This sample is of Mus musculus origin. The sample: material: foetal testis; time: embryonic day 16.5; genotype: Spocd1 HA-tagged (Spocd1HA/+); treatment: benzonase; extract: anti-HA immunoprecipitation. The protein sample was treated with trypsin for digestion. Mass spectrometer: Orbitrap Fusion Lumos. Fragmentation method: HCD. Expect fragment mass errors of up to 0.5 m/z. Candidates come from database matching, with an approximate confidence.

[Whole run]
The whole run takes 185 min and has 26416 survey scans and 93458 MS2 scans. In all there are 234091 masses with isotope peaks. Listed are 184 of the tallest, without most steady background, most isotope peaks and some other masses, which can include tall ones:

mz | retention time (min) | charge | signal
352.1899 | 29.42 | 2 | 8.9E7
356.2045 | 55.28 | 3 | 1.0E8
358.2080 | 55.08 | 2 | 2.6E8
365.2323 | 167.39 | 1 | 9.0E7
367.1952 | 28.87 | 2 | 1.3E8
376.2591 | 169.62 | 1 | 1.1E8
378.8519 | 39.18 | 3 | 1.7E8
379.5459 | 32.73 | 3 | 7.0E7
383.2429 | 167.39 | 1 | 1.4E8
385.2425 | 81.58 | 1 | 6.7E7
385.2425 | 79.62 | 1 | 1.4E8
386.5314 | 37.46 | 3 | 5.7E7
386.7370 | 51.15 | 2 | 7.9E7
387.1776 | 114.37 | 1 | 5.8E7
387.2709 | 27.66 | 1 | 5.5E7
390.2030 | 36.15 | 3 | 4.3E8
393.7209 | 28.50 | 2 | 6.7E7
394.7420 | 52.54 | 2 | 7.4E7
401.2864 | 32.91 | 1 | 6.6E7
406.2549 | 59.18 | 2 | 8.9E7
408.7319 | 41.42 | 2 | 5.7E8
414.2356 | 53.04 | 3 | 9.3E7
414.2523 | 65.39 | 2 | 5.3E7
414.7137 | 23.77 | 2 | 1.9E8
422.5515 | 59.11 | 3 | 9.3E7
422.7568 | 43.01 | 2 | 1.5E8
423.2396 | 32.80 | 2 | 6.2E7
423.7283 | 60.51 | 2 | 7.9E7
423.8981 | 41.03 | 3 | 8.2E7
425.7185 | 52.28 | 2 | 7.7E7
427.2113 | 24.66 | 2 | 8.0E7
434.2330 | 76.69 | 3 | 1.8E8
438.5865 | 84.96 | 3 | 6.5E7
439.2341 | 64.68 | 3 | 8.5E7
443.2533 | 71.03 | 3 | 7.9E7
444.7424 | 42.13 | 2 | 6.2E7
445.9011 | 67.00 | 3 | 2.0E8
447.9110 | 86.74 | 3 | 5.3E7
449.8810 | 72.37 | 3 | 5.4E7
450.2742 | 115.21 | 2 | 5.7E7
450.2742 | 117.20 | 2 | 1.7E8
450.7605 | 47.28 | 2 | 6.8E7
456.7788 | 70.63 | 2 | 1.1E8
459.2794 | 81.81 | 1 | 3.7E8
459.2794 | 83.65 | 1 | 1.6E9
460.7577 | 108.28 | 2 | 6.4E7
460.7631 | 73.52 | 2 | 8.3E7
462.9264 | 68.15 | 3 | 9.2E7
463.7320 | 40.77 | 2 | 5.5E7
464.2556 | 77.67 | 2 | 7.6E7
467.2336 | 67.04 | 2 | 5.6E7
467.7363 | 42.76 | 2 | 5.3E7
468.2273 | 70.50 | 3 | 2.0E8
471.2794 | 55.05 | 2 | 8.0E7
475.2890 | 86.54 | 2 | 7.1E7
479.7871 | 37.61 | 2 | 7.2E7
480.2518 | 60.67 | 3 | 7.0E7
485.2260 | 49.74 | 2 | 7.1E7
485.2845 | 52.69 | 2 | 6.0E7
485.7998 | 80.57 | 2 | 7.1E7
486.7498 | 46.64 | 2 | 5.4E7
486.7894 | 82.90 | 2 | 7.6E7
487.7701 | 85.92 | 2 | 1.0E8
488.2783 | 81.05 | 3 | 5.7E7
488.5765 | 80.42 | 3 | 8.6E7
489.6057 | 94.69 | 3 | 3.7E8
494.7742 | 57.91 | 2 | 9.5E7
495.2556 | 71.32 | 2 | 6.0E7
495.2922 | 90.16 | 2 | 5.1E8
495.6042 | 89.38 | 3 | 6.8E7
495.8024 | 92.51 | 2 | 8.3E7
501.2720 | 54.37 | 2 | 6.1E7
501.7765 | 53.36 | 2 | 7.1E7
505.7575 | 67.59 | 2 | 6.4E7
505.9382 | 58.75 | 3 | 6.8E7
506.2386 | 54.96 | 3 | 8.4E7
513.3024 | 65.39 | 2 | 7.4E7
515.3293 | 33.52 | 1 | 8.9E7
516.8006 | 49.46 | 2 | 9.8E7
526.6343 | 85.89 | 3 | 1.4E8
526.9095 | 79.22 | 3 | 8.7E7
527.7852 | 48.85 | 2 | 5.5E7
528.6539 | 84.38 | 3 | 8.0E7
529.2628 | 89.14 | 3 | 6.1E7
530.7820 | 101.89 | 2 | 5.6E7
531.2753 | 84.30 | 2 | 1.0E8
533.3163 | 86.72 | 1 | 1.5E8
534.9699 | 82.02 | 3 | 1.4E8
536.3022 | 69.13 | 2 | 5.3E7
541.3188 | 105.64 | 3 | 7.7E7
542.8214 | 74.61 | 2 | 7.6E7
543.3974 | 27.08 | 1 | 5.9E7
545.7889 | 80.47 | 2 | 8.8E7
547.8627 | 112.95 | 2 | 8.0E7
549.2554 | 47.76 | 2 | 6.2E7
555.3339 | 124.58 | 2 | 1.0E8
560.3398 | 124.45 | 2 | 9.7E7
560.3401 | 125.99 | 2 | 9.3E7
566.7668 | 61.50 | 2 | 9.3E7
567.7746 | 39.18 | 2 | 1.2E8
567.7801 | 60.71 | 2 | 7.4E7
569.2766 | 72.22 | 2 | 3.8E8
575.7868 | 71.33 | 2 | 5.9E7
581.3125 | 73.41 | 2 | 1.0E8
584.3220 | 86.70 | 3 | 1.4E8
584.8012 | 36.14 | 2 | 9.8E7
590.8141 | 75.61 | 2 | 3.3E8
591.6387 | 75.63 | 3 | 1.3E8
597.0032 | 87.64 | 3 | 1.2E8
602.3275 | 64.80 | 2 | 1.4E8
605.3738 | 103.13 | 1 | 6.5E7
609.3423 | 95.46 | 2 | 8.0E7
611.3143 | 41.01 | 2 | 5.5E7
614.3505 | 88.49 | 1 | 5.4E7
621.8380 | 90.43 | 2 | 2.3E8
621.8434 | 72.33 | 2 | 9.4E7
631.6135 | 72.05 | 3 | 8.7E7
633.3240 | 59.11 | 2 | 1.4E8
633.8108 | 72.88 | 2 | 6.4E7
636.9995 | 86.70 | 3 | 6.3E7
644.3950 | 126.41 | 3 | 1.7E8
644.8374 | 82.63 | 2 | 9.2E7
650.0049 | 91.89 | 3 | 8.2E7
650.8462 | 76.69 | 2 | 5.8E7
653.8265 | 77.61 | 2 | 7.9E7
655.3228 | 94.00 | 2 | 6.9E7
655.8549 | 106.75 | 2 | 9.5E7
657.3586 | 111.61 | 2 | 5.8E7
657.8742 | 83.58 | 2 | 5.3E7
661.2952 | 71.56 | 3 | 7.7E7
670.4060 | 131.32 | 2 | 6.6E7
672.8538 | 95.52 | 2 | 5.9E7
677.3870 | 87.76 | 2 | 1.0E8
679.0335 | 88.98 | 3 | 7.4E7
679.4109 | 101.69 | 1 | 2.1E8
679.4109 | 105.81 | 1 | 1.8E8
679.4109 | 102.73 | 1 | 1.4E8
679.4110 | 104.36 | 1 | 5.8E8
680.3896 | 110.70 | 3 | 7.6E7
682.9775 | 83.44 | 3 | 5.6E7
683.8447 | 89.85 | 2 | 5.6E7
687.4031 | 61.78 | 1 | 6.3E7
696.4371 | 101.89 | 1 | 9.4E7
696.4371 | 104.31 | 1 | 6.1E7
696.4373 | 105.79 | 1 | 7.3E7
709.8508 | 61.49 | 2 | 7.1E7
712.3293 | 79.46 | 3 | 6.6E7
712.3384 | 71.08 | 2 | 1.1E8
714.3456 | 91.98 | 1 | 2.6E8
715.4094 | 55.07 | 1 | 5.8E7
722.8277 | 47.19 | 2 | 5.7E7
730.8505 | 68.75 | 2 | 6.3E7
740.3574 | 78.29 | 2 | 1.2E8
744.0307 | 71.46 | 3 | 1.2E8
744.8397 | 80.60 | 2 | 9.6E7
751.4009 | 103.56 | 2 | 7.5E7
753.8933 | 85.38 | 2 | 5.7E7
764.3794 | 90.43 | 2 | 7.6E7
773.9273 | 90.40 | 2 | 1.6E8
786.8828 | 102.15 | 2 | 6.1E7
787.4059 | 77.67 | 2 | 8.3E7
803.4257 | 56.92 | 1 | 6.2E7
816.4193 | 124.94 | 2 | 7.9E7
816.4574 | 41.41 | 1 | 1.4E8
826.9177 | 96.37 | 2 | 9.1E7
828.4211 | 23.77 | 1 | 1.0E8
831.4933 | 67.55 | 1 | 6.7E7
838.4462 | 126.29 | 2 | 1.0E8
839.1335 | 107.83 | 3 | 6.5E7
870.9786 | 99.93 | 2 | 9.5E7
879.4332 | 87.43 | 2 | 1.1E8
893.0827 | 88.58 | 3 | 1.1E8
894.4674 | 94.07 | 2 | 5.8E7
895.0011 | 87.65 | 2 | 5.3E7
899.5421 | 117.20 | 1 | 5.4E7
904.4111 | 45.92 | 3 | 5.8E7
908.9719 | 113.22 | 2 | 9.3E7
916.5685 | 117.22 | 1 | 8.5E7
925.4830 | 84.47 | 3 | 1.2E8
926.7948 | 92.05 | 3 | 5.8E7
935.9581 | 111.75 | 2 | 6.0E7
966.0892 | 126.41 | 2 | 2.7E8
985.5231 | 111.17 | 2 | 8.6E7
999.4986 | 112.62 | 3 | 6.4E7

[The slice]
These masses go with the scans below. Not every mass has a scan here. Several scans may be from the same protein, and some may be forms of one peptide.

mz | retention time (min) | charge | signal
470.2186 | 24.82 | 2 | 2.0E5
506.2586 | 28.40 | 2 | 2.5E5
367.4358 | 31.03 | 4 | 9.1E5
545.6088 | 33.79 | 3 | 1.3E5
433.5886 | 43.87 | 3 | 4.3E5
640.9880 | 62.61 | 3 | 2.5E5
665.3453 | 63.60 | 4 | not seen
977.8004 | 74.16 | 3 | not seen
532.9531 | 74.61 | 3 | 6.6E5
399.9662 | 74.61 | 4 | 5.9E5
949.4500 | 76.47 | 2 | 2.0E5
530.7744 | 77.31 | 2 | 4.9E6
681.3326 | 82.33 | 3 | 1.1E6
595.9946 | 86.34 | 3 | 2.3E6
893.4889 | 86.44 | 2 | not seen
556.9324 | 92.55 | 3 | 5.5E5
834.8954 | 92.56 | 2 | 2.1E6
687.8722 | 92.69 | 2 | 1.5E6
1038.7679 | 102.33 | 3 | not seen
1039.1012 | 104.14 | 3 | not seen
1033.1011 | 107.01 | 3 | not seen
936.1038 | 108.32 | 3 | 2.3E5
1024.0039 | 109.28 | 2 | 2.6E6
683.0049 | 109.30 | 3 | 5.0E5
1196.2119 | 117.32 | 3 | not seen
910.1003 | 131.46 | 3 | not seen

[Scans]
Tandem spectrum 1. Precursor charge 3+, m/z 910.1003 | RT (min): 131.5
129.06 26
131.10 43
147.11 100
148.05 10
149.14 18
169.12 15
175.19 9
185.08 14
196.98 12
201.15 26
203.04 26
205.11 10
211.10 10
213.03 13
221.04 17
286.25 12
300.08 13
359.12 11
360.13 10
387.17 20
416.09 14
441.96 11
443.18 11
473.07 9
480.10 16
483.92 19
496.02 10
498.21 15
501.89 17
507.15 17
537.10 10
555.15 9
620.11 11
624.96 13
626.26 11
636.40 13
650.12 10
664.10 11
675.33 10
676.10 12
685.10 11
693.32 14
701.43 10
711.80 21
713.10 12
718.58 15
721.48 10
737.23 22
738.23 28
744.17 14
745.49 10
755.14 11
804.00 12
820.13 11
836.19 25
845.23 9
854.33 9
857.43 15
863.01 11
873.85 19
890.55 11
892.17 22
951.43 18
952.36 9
Peptide matches: no confident match

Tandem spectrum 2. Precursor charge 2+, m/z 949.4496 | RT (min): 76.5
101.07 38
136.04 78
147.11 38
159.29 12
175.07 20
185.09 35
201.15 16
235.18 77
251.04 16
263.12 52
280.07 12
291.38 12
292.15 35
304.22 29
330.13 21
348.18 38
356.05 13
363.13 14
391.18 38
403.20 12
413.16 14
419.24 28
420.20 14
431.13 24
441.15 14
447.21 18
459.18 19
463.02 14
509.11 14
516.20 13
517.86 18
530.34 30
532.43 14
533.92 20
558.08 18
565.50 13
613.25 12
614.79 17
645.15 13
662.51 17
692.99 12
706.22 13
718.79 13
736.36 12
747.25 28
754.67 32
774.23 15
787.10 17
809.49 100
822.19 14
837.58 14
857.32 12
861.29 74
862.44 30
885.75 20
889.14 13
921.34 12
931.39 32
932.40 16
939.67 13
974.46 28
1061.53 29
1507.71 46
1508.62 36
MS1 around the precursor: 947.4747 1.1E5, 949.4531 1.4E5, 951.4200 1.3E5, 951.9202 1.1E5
Peptide matches:
- VYQPSYVSINNEAEER - confident, 99%
Protein: Mitogen-activated protein kinase kinase kinase 15 (Map3k15, A2AQW0)
Assignments:
y14-H2O²⁺ or a7 809.49
immonium Y 136.04
a2 235.18
y7 861.29
b2 263.12
y13 1507.71
b3 391.18
y13 M+1 1508.62
y13²⁺ 754.67
y7 M+1 862.44
y2 304.22
y9 1061.53
y8 974.46
y6 747.25
y1 175.07
y11²⁺ 662.51
a3 363.13

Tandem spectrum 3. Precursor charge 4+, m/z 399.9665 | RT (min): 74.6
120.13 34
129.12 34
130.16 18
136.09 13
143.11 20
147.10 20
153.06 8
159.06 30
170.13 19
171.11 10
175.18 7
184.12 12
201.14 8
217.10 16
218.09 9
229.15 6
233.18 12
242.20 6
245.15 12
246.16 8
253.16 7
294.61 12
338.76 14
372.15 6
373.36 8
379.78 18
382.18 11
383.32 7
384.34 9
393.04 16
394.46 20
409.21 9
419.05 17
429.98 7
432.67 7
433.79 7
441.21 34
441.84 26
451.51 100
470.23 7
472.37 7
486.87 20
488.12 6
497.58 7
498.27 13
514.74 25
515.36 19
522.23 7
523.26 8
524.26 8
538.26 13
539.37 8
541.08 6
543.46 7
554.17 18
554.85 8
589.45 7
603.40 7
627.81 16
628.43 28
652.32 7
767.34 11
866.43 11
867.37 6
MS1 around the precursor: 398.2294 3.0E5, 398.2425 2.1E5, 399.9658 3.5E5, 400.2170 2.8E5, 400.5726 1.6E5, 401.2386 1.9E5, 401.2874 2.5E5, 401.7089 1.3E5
Peptide matches:
- NMPFLKVDKDYVK - confident, 99%
Protein: Sphingosine-1-phosphate lyase 1 (Sgpl1, Q8R0X7)
Assignments:
y11³⁺ or b11³⁺ 451.51
y1-H2O 129.12
immonium F 120.13
y1 147.10
y10³⁺ 419.05
y10²⁺ 627.81
immonium Y 136.09
y8²⁺ 498.27
y7 866.43
y6 767.34
y3 409.21
y6²⁺ 384.34
y5 652.32
y7²⁺ 433.79
b5 603.40
y7 M+1 867.37

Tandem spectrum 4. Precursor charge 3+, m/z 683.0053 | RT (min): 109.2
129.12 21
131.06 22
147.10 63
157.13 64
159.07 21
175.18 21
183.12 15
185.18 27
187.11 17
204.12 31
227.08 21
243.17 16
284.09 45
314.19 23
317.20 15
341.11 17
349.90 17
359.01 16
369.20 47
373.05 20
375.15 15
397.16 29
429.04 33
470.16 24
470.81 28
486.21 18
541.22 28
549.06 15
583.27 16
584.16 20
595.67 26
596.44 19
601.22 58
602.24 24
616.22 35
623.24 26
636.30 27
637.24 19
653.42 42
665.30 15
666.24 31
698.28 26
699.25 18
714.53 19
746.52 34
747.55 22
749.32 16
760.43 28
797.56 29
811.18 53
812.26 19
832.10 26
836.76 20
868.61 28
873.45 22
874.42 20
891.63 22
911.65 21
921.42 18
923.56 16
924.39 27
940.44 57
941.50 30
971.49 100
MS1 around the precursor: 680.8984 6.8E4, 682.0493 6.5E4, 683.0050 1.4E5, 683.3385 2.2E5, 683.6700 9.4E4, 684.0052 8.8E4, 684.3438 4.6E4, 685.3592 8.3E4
Peptide matches:
- VGDSQNPLLSDGDLSTMIGK - confident, 99%
Protein: Transcription initiation factor IIB (Gtf2b, P62915)
Assignments:
b2 157.13
y1 147.10
b6 601.22
y2 204.12
y6 636.30
b9 924.39
b7 698.28
b6 M+1 602.24
b5-NH3 470.16
a2 or y1-H2O 129.12
y3²⁺ 159.07
b6-NH3 584.16
y9 921.42
y2-NH3 187.11
b4-H2O 341.11
b12-H2O²⁺ or b6-H2O 583.27
y7 749.32
y7²⁺ 375.15
y3 317.20

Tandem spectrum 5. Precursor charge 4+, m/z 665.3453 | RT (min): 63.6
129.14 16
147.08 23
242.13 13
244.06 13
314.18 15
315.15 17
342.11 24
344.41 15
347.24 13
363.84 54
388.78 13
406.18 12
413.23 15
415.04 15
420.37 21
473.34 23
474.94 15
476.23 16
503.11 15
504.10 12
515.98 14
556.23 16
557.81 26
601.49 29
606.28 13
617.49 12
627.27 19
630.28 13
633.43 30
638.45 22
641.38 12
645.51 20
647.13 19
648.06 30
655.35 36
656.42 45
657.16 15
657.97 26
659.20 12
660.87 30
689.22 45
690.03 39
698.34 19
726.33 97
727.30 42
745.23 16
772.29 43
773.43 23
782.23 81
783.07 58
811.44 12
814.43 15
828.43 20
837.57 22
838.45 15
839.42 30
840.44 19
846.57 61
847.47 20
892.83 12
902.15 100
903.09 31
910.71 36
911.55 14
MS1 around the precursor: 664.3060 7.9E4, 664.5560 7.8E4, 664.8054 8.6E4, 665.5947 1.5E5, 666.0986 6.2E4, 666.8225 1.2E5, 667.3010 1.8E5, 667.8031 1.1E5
Peptide matches:
- GTRPGSVAIQEGQPHQQDPSLQLSK - confident, 99%
Protein: Mitogen-activated protein kinase kinase kinase 15 (Map3k15, A2AQW0)
Assignments:
b8 726.33
y14²⁺ or y22³⁺ 782.23
y15²⁺ 846.57
b8²⁺ 363.84
y12²⁺ 689.22
y7 772.29
b8 M+1 727.30
b7 655.35
y16²⁺ 910.71
b9 839.42
precursor-H2O⁴⁺ 660.87
y7 M+1 773.43
y1 147.08
b9²⁺ 420.37
a8 698.34
a7 627.27
b9 M+1 840.44
b3 315.15
b6 556.23
y3 347.24
a9 811.44
b13²⁺ 641.38

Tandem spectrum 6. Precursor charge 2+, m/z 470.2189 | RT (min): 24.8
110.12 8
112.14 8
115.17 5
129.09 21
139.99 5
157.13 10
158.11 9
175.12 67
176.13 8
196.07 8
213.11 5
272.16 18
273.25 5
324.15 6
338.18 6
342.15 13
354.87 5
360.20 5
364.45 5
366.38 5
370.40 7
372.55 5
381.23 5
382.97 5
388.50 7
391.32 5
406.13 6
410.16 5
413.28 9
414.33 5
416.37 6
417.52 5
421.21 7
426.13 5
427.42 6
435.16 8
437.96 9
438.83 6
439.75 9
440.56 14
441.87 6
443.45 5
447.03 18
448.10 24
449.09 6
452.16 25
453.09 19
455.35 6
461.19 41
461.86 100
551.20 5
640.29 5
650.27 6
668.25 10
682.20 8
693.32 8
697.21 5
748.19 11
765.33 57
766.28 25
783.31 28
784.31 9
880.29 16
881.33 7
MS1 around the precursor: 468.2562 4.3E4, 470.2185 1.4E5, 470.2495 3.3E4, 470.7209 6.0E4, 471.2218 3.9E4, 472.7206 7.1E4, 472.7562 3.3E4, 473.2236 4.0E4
Peptide matches:
- RTMSSSDR - confident, 99%
Protein: Transcription initiation factor IIB (Gtf2b, P62915)
Assignments:
y1 175.12
b7 765.33
precursor-H2O²⁺ 461.19
y7 783.31
b7 M+1 766.28
a1 129.09
y2-H2O 272.16
b7-NH3 748.19
y1-H2O 157.13
y7 M+1 784.31
y6 682.20
b6 650.27
y5 551.20
y3-NH3 360.20

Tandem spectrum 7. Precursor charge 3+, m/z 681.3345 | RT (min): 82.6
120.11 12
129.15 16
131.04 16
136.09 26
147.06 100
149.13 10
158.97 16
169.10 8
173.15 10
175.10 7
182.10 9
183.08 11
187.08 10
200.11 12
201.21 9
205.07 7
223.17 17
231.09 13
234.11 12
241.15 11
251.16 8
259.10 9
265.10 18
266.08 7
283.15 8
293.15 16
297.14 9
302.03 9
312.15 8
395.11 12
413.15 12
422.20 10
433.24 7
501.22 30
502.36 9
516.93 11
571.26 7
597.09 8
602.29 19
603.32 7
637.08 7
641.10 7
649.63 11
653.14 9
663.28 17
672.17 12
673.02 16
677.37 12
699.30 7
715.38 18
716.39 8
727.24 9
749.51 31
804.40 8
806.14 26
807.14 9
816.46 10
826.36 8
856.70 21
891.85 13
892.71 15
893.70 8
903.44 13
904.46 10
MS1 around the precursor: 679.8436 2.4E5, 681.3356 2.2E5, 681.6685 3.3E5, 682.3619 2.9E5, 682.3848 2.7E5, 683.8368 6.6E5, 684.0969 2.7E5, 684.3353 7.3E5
Peptide matches:
- EEATLGSHGEEWLTPAVSK selected as M+1 - confident, 99%
Protein: Collagen alpha-1(XV) chain (Col15a1, O35206)
Assignments:
y1 147.06
y14²⁺ 749.51
y5 501.22
y15²⁺ 806.14
y16²⁺ 856.70
y6 602.29
y7 715.38
y1-H2O 129.15
immonium W 158.97
a2 231.09
y17²⁺ 891.85
y12²⁺ 677.37
b4-H2O or b8²⁺ 413.15
y2 234.11
b2 259.10
y5 M+1 502.36
a3 or y6²⁺ 302.03
y7 M+1 716.39
b3-H2O 312.15
y5²⁺ 251.16
y6 M+1 603.32

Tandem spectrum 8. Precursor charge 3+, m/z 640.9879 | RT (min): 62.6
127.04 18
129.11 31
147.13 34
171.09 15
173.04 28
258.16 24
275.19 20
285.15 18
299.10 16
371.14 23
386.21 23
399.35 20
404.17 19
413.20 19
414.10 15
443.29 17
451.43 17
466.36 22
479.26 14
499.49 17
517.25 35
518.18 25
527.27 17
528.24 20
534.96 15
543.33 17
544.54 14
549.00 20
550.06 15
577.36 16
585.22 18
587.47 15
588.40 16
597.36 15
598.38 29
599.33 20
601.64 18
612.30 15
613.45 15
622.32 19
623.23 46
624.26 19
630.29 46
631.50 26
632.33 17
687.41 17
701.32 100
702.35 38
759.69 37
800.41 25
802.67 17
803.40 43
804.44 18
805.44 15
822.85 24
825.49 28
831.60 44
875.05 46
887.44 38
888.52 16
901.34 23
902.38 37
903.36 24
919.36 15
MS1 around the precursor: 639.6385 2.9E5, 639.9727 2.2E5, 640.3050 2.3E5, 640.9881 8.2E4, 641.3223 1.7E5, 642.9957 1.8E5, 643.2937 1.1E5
Peptide matches:
- GDSGSGSKTEQSVALLEQK - confident, 99%
Protein: Microtubule-actin cross-linking factor 1, isoforms 1/2/3/4 (Macf1, Q9QXZ0)
Assignments:
y6 701.32
y11²⁺ 623.23
y17²⁺ 875.05
y5 630.29
y16²⁺ 831.60
y15²⁺ 803.40
y6 M+1 702.35
y8 887.44
y14²⁺ or b16²⁺ 759.69
y4 517.25
y1 147.13
y1-H2O 129.11
b2 173.04
y7 800.41
y2 275.19
y3 404.17
y12²⁺ 687.41
y8 M+1 888.52
y5-H2O 612.30

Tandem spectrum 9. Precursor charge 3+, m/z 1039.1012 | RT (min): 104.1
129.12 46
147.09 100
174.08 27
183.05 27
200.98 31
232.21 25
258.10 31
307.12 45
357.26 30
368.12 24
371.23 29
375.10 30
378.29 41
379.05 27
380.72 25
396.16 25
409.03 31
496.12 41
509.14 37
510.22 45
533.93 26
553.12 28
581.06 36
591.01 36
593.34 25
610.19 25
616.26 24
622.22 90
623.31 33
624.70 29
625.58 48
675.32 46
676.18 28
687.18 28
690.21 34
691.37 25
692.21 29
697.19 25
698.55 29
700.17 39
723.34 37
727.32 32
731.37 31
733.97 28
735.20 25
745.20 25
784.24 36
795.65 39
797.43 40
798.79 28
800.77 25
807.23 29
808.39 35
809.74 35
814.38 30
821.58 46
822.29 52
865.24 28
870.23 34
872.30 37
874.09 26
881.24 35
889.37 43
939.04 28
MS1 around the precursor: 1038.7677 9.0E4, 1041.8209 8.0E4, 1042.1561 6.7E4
Peptide matches:
- M[Oxidation]TC[Carbamidomethyl]SLFNGGPDSC[Carbamidomethyl]GC[Carbamidomethyl]VTSGGTESILMAC[Carbamidomethyl]K selected as M+2 - fairly confident, 85%
Protein: Sphingosine-1-phosphate lyase 1 (Sgpl1, Q8R0X7)
Assignments:
y1 147.09
y5 622.22
y7 822.29
y1-H2O 129.12
y2 307.12
y3 378.29
b4 496.12
y4 509.14
b7 870.23
y5 M+1 623.31
y14²⁺ 727.32
b3 409.03
y15²⁺ 807.23
y6²⁺ 368.12

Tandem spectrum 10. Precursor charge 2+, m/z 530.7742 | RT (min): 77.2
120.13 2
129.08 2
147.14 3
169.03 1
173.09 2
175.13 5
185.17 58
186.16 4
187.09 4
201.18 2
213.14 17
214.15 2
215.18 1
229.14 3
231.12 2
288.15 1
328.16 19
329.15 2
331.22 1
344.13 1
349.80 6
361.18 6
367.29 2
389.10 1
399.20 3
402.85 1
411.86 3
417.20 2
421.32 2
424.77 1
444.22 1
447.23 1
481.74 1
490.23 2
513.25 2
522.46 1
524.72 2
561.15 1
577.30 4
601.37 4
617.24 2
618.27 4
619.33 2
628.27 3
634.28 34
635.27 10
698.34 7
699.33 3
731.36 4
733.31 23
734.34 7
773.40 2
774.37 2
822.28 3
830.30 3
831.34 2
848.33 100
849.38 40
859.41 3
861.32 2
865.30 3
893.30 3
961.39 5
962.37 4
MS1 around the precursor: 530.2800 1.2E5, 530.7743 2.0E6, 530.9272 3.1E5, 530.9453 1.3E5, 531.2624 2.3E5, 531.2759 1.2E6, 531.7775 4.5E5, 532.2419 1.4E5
Peptide matches:
- VIDVGSEWR - confident, 99%
Protein: Transcription initiation factor IIB (Gtf2b, P62915)
Assignments:
y7 848.33
a2 185.17
y7 M+1 849.38
y5 634.28
y6 733.31
b3 328.16
b2 213.14
y5 M+1 635.27
y6 M+1 734.34
y2 361.18
y8 961.39
y1 175.13
y4 577.30
y8 M+1 962.37
a4 399.20
y7-H2O 830.30
y3 490.23

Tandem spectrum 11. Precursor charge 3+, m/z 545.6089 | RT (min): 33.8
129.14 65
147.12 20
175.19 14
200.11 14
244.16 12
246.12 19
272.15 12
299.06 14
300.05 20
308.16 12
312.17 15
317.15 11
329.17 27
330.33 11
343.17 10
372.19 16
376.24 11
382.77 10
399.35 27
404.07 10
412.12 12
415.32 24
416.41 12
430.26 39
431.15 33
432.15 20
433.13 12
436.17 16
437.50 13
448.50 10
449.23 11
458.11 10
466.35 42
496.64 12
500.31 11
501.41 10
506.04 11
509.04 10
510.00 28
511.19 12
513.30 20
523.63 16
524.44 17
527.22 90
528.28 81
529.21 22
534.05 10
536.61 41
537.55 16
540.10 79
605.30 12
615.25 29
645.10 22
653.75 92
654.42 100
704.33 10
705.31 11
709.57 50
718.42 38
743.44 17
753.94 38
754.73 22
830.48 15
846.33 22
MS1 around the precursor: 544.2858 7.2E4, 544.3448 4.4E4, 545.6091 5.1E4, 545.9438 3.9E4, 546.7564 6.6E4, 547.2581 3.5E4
Peptide matches:
- KAEPYDTSQGKGTPR - confident, 99%
Protein: Serine/threonine-protein kinase tousled-like 2 (Tlk2, O55047)
Assignments:
y12²⁺ 653.75
y9²⁺ 466.35
y4 430.26
y14²⁺ 753.94
y13²⁺ 718.42
y6 615.25
b3 329.17
y7 743.44
y7²⁺ 372.19
b3-NH3 312.17
y8 830.48
y1 175.19
b2 200.11
y2 272.15
y11²⁺ 605.30
b6 704.33

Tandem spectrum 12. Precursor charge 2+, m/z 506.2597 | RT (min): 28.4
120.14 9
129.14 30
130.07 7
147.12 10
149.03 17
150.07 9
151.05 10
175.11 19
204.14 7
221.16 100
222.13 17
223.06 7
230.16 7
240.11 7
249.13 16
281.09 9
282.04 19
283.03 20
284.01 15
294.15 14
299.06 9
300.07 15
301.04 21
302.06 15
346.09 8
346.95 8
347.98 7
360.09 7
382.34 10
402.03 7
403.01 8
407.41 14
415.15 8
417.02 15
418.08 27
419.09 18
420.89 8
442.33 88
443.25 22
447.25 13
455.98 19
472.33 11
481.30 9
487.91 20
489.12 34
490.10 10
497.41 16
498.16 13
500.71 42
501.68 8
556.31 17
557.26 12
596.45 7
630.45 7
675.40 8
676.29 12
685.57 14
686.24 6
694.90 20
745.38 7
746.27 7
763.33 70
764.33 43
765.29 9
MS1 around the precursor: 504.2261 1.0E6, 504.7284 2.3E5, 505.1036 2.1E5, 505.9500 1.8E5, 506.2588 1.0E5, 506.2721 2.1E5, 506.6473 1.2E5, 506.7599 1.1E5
Peptide matches:
- TFSNDKATK - confident, 98%
Protein: Transcription initiation factor IIB (Gtf2b, P62915)
Assignments:
a2 221.16
y7 763.33
y1-H2O 129.14
y8²⁺ 455.98
b2 249.13
precursor-H2O²⁺ 497.41
y4 447.25
y6 676.29
y7²⁺ 382.34
y1 147.12
immonium F 120.14
y2-H2O 230.16
y7-H2O 745.38

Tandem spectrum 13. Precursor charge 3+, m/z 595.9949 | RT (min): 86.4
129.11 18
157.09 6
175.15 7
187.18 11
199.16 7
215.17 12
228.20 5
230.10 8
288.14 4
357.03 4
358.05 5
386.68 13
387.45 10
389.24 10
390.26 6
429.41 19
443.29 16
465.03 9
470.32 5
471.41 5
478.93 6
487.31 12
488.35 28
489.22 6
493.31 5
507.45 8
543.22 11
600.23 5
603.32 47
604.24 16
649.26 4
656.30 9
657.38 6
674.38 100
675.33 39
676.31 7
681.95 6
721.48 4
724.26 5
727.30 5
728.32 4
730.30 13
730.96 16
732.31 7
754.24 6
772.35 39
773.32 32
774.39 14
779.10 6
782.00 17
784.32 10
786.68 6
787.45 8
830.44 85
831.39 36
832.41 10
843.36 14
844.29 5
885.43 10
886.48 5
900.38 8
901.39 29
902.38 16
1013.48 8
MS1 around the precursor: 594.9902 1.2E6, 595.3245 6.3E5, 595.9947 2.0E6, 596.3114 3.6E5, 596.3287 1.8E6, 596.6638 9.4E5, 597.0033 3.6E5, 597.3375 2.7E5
Peptide matches:
- TQKEIGDIAGVADVTIR - confident, 99%
Protein: Transcription initiation factor IIB (Gtf2b, P62915)
Assignments:
y6 674.38
y8 830.44
y5 603.32
b7 772.35
y6 M+1 675.33
y8 M+1 831.39
y9 901.39
y4 488.35
y5 M+1 604.24
b8²⁺ 443.29
y9 M+1 902.38
y16²⁺ 843.36
b7²⁺ 386.68
b4 487.31
b8 885.43
y3 389.24
y6-H2O 656.30
b10²⁺ 507.45
b2 230.10
b10 1013.48
y1 175.15
b9²⁺ 478.93
y4 M+1 489.22
y15²⁺ 779.10
y1-H2O 157.09
b3 358.05
b5 600.23
b8 M+1 886.48
y2 288.14

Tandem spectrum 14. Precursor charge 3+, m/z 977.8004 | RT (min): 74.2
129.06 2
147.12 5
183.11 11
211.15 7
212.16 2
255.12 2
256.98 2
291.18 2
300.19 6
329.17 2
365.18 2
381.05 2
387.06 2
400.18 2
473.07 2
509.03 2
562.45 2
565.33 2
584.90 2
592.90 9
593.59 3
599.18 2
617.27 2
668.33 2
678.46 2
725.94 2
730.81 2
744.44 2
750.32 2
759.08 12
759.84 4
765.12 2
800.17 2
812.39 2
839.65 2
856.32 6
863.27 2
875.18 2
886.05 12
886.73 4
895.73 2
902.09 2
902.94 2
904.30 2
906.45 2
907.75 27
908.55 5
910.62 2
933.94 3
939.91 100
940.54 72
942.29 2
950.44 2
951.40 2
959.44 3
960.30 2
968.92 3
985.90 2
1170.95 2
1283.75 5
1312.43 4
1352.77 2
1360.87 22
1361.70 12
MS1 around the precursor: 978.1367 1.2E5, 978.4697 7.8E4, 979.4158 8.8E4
Peptide matches:
- LPPGPEGAAGLAEPESTGDAAGGEAEGGRGPR selected as M+1 - fairly confident, 90%
Protein: Mitogen-activated protein kinase kinase kinase 15 (Map3k15, A2AQW0)
Assignments:
y31³⁺ 939.91
y30³⁺ 907.75
y30²⁺ 1360.87
y19²⁺ 886.05
a2 183.11
y13²⁺ 592.90
b2 211.15
y28³⁺ 856.32
y6²⁺ 300.19
y28²⁺ 1283.75
y29²⁺ 1312.43
y20²⁺ 950.44
y2-NH3 255.12

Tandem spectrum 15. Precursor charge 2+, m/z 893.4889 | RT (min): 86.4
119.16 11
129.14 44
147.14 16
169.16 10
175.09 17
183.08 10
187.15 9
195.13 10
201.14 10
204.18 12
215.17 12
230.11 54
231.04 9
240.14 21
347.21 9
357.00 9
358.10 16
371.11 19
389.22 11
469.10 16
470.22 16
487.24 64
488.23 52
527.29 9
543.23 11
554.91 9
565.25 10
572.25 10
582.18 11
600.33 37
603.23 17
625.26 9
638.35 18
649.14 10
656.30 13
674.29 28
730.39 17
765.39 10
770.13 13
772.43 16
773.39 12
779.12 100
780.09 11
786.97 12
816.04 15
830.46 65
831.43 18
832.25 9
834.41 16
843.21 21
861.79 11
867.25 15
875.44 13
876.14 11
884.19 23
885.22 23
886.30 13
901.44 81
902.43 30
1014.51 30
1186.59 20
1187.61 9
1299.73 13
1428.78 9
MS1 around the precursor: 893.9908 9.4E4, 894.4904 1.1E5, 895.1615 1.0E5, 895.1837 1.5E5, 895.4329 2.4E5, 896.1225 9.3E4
The same neutral mass as scan 13, at another charge and at about the same time. The peaks in common include that scan's b7, y1, y3, y5, y6, y8, y9 and y15²⁺.
Peptide matches:
- TQKEIGDIAGVADVTIR - confident, 99%
Protein: Transcription initiation factor IIB (Gtf2b, P62915)
Assignments:
y15²⁺ 779.12
y9 901.44
y8 830.46
b4 487.24
b2 230.11
b5 600.33
y10 1014.51
y9 M+1 902.43
y6 674.29
y12 1186.59
y8 M+1 831.43
y1 175.09
y5 603.23
b7 772.43
b3 358.10
b4-H2O 469.10
y13 1299.73
y6-H2O 656.30
y7 773.39
y3 389.22
b5-H2O 582.18
a5 572.25
y11²⁺ 565.25
y14 1428.78
y12 M+1 1187.61

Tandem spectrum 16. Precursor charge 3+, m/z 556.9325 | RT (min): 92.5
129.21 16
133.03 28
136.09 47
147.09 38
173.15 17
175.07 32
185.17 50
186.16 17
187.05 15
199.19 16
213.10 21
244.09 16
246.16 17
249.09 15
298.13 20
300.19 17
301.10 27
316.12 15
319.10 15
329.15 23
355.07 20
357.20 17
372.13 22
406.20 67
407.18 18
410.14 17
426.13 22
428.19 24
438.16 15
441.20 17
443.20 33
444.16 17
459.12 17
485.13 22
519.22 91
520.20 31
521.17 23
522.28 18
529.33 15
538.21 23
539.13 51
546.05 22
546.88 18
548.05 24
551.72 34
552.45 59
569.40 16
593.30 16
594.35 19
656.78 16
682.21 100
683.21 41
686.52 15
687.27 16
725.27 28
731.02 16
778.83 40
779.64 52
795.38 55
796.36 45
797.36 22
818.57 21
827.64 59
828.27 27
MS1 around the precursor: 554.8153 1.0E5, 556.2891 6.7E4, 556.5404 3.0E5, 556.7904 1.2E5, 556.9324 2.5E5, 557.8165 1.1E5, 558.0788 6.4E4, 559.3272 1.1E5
Peptide matches:
- ANDAIASAC[Carbamidomethyl]LYIAC[Carbamidomethyl]R - confident, 99%
Protein: Transcription initiation factor IIB (Gtf2b, P62915)
Assignments:
y5 682.21
y4 519.22
y3 406.20
y6 795.38
immonium Y 136.09
y5 M+1 683.21
y1 175.07
y4 M+1 520.20
b3 301.10
b6-H2O 538.21
b4 372.13
b5 485.13
b4-NH3 355.07
y3 M+1 407.18
b9²⁺ 438.16

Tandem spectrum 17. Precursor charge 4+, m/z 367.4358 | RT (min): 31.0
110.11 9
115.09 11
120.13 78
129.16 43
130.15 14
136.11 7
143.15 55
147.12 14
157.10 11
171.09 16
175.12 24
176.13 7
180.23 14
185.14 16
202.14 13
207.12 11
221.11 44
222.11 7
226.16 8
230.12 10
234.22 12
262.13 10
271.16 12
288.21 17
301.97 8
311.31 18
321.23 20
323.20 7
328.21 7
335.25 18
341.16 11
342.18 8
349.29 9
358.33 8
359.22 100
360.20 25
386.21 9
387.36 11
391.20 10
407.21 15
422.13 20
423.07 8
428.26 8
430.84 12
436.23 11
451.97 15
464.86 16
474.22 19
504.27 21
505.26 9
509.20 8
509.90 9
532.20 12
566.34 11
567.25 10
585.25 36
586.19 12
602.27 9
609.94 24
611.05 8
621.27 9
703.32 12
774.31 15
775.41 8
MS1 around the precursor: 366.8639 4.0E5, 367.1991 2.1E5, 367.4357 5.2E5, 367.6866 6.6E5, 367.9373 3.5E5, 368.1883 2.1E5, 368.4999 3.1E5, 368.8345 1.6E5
Peptide matches:
- TFSNDKATKDPSR - confident, 99%
Protein: Transcription initiation factor IIB (Gtf2b, P62915)
Assignments:
y3 359.22
immonium F 120.13
a2 221.11
y5-NH3 585.25
y3 M+1 360.20
y1 175.12
y11²⁺ 609.94
y4 474.22
y7 774.31
y8²⁺ 451.97
y6 703.32
y5-NH3 M+1 586.19
y1-H2O 157.10
y10²⁺ 566.34
y3-H2O 341.16
y2 262.13
y5 602.27
y9²⁺ 509.20
y7 M+1 775.41

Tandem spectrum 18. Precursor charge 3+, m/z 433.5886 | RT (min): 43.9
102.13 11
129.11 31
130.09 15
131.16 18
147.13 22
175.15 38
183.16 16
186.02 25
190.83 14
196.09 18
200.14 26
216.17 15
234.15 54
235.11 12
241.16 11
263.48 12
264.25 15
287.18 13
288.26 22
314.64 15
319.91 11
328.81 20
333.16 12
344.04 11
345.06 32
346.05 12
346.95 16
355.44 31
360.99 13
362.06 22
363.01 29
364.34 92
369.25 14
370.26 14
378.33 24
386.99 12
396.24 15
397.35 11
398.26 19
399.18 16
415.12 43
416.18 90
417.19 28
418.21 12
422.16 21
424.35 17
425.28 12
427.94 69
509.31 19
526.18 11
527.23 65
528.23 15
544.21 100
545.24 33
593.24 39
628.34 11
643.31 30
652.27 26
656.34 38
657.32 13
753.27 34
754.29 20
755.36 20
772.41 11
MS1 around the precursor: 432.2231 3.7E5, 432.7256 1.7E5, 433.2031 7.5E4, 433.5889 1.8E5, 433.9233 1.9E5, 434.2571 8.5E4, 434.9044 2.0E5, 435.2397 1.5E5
Peptide matches:
- RKLEEVQQLR - confident, 99%
Protein: Centrosomal protein of 85 kDa (Cep85, Q8BMK0)
Assignments:
y4 544.21
y3 416.18
b4 527.23
y1 175.15
b5 656.34
y4 M+1 545.24
a1 129.11
y5 643.31
y3 M+1 417.19
b6²⁺ 378.33
y2 288.26
b5²⁺ 328.81
b3 398.26
b4 M+1 528.23
b4²⁺ 264.25
b5 M+1 657.32
y6 772.41

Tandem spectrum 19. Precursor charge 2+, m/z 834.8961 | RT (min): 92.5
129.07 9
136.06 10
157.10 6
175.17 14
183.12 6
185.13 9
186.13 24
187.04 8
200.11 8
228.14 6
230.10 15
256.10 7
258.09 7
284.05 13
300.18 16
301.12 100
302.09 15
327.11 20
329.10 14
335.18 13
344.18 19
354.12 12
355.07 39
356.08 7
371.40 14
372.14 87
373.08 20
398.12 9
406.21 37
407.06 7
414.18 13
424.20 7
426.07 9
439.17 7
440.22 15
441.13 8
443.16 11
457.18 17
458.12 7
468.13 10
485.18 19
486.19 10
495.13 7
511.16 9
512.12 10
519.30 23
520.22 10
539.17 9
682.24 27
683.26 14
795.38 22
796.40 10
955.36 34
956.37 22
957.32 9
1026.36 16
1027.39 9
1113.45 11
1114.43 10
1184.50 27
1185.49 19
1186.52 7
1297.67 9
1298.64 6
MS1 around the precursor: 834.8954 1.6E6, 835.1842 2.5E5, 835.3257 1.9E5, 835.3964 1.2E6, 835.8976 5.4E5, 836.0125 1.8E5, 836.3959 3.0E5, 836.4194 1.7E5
The same neutral mass as scan 16, in a different charge state and at about the same time. Recurring here: scan 16's b3, b4, b5, y1, y3, y4, y5 and y6.
Peptide matches:
- ANDAIASAC[Carbamidomethyl]LYIAC[Carbamidomethyl]R - confident, 99%
Protein: Transcription initiation factor IIB (Gtf2b, P62915)
Assignments:
b3 301.12
b4 372.14
b4-NH3 355.07
y3 406.21
y7 955.36
y10 1184.50
y5 682.24
b2 186.13
y4 519.30
y6 795.38
y7 M+1 956.37
b4 M+1 373.08
b5 485.18
a4 344.18
y10 M+1 1185.49
a5 457.18
y8 1026.36
y1 175.17
y5 M+1 683.26
b3-NH3 284.05
y2 335.18
b4-H2O 354.12
y9 1113.45
y4 M+1 520.22
y6 M+1 796.40
b5-NH3 468.13
immonium Y 136.06
y11 1297.67
b6-NH3 539.17
y8 M+1 1027.39
y3 M+1 407.06
b4-NH3 M+1 356.08
y11 M+1 1298.64
y1-H2O 157.10

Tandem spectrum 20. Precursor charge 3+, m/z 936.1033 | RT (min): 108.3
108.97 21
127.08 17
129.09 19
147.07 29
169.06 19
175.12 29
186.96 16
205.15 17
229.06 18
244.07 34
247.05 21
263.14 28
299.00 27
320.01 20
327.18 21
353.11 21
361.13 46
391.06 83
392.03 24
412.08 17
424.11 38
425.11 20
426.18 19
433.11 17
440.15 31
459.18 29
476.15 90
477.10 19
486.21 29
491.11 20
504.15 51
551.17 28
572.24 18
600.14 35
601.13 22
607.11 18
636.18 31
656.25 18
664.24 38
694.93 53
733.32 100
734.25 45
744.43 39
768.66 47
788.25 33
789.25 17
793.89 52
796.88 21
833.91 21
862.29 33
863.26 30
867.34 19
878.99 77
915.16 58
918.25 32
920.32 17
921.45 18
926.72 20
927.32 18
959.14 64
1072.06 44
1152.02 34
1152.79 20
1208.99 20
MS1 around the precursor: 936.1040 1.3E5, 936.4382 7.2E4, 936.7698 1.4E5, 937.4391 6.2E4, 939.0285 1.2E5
Compared with scan 10, the neutral mass is about 1745.75 Da heavier. Recurring here: that scan's y1, y2 and y6.
Peptide matches:
- AGDM[Oxidation]IC[Carbamidomethyl]PEC[Carbamidomethyl]GLVVGDRVIDVGSEWR - confident, 99%
Protein: Transcription initiation factor IIB (Gtf2b, P62915)
Assignments:
y6 733.32
b4 391.06
y16²⁺ 878.99
y17²⁺ 959.14
y12²⁺ 694.93
y14²⁺ 793.89
b5 504.15
y20³⁺ 768.66
y2 361.13
y6 M+1 734.25
y19²⁺ 1072.06
y13²⁺ 744.43
b6 664.24
b3 244.07
y20²⁺ 1152.02
y1 175.12
b5-H2O 486.21
b4 M+1 392.03
y21²⁺ 1208.99
b2 129.09

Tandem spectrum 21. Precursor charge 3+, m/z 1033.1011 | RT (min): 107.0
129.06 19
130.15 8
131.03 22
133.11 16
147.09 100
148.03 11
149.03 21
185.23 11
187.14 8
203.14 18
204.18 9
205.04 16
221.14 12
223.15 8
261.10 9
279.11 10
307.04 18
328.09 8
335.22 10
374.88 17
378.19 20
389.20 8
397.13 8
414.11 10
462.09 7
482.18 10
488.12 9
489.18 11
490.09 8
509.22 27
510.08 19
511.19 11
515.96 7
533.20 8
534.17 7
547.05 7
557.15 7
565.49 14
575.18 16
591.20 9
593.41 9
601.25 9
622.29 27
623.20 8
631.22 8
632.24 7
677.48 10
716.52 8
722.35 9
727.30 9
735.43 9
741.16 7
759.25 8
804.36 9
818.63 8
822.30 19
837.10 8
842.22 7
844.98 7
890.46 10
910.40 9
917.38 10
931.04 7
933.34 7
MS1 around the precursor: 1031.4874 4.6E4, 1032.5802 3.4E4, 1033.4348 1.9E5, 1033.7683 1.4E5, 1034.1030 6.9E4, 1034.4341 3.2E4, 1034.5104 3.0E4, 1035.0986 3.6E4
Peptide matches:
- MTC[Carbamidomethyl]SLFNGGPDSC[Carbamidomethyl]GC[Carbamidomethyl]VTSGGTESILMAC[Carbamidomethyl]K - fairly confident, 90%
Protein: Sphingosine-1-phosphate lyase 1 (Sgpl1, Q8R0X7)
Assignments:
y1 147.09
y4 509.22
y5 622.29
y3 378.19
y1-H2O 129.06
y2 307.04
a2 205.04
b5-H2O 575.18
y6 735.43
y7-H2O 804.36
y14²⁺ 727.30
y5 M+1 623.20
b4-H2O 462.09
y8-H2O 933.34

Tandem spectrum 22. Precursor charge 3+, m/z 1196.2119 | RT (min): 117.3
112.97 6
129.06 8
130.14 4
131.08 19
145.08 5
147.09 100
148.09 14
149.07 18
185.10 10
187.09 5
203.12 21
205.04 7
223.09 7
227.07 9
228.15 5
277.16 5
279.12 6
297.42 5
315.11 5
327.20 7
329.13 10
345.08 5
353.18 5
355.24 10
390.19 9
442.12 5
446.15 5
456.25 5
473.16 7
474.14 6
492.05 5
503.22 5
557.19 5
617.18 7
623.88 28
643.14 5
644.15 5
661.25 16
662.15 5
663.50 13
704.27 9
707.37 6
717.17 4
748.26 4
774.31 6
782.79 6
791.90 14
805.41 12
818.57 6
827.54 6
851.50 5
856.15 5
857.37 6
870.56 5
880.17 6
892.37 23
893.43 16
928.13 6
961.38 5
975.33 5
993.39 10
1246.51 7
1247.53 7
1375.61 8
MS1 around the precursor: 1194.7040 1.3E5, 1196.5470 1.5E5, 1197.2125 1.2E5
Peptide matches:
- EGSAFEDDDM[Oxidation]LVSTSASNLLLEPEQSTSNLNEK - fairly confident, 90%
Protein: Double-strand-break repair protein rad21 homolog (Rad21, Q61550)
Assignments:
y1 147.09
y11²⁺ 623.88
y8 892.37
y8 M+1 893.43
b12²⁺ 663.50
y7 805.41
b19²⁺ 993.39
y3 390.19
y6 704.27
y1-H2O 129.06
y12 1375.61
y5 617.18
y11 1246.51
b4-H2O 327.20
y4 503.22
b2 187.09
b4 345.08
b5 492.05

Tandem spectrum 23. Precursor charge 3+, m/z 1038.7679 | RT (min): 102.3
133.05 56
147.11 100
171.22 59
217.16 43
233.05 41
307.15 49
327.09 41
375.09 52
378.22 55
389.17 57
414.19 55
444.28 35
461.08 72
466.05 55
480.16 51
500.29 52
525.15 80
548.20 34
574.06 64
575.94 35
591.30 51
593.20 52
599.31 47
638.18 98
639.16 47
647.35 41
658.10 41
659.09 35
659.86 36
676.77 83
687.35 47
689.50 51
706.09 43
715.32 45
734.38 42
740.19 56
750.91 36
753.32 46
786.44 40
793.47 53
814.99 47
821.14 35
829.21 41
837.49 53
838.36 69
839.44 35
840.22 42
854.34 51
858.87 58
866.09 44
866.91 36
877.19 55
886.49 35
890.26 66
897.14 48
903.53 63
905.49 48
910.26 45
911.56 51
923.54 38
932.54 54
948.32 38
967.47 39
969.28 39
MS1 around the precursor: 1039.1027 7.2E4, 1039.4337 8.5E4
Peptide matches:
- MTC[Carbamidomethyl]SLFNGGPDSC[Carbamidomethyl]GC[Carbamidomethyl]VTSGGTESILM[Oxidation]AC[Carbamidomethyl]K selected as M+1 - fairly confident, 95%
Protein: Sphingosine-1-phosphate lyase 1 (Sgpl1, Q8R0X7)
Assignments:
y1 147.11
y5 638.18
y4 525.15
y7 838.36
b6 740.19
y3 378.22
b5 593.20
b4 480.16
b7 854.34
y2 307.15
y5 M+1 639.16
b2 233.05
y8 or y18²⁺ 967.47
y7 M+1 839.44

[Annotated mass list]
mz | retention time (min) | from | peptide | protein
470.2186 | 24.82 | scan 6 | RTMSSSDR | Gtf2b
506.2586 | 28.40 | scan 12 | TFSNDKATK | Gtf2b
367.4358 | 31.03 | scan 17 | TFSNDKATKDPSR | Gtf2b
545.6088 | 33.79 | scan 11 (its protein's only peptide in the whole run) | KAEPYDTSQGKGTPR | Tlk2 (rests on one peptide)
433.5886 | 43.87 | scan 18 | RKLEEVQQLR | Cep85
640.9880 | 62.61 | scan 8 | GDSGSGSKTEQSVALLEQK | Macf1
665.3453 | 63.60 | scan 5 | GTRPGSVAIQEGQPHQQDPSLQLSK | Map3k15
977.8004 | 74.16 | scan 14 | LPPGPEGAAGLAEPESTGDAAGGEAEGGRGPR selected as M+1 | Map3k15
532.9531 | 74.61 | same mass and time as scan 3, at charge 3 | NMPFLKVDKDYVK | Sgpl1
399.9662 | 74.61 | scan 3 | NMPFLKVDKDYVK | Sgpl1
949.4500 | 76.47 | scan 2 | VYQPSYVSINNEAEER | Map3k15
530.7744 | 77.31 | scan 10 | VIDVGSEWR | Gtf2b
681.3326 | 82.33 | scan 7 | EEATLGSHGEEWLTPAVSK selected as M+1 | Col15a1
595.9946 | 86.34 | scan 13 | TQKEIGDIAGVADVTIR | Gtf2b
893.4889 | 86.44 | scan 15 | TQKEIGDIAGVADVTIR | Gtf2b
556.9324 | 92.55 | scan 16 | ANDAIASAC[Carbamidomethyl]LYIAC[Carbamidomethyl]R | Gtf2b
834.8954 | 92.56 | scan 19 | ANDAIASAC[Carbamidomethyl]LYIAC[Carbamidomethyl]R | Gtf2b
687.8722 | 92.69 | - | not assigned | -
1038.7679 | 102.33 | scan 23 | MTC[Carbamidomethyl]SLFNGGPDSC[Carbamidomethyl]GC[Carbamidomethyl]VTSGGTESILM[Oxidation]AC[Carbamidomethyl]K selected as M+1 | Sgpl1
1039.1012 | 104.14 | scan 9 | M[Oxidation]TC[Carbamidomethyl]SLFNGGPDSC[Carbamidomethyl]GC[Carbamidomethyl]VTSGGTESILMAC[Carbamidomethyl]K selected as M+2 | Sgpl1
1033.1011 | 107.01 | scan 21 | MTC[Carbamidomethyl]SLFNGGPDSC[Carbamidomethyl]GC[Carbamidomethyl]VTSGGTESILMAC[Carbamidomethyl]K | Sgpl1
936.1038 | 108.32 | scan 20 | AGDM[Oxidation]IC[Carbamidomethyl]PEC[Carbamidomethyl]GLVVGDRVIDVGSEWR | Gtf2b
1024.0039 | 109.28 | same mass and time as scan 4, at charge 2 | VGDSQNPLLSDGDLSTMIGK | Gtf2b
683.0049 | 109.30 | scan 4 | VGDSQNPLLSDGDLSTMIGK | Gtf2b
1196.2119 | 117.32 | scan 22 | EGSAFEDDDM[Oxidation]LVSTSASNLLLEPEQSTSNLNEK | Rad21
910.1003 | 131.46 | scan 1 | not assigned | -

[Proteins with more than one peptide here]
- Scans 2, 5 and 14: 3 peptides of Mitogen-activated protein kinase kinase kinase 15 (Map3k15, A2AQW0). These scans cover residues 30-61, 543-558 and 1180-1204 of its 1331 residues.
- Scans 3, 9, 21 and 23: 2 peptides of Sphingosine-1-phosphate lyase 1 (Sgpl1, Q8R0X7). These scans cover residues 102-114 and 191-219 of its 568 residues.
- Scans 4, 6, 10, 12, 13, 15, 16, 17, 19 and 20: 8 peptides of Transcription initiation factor IIB (Gtf2b, P62915). These scans cover residues 29-86, 105-112, 155-169 and 270-286 of its 316 residues.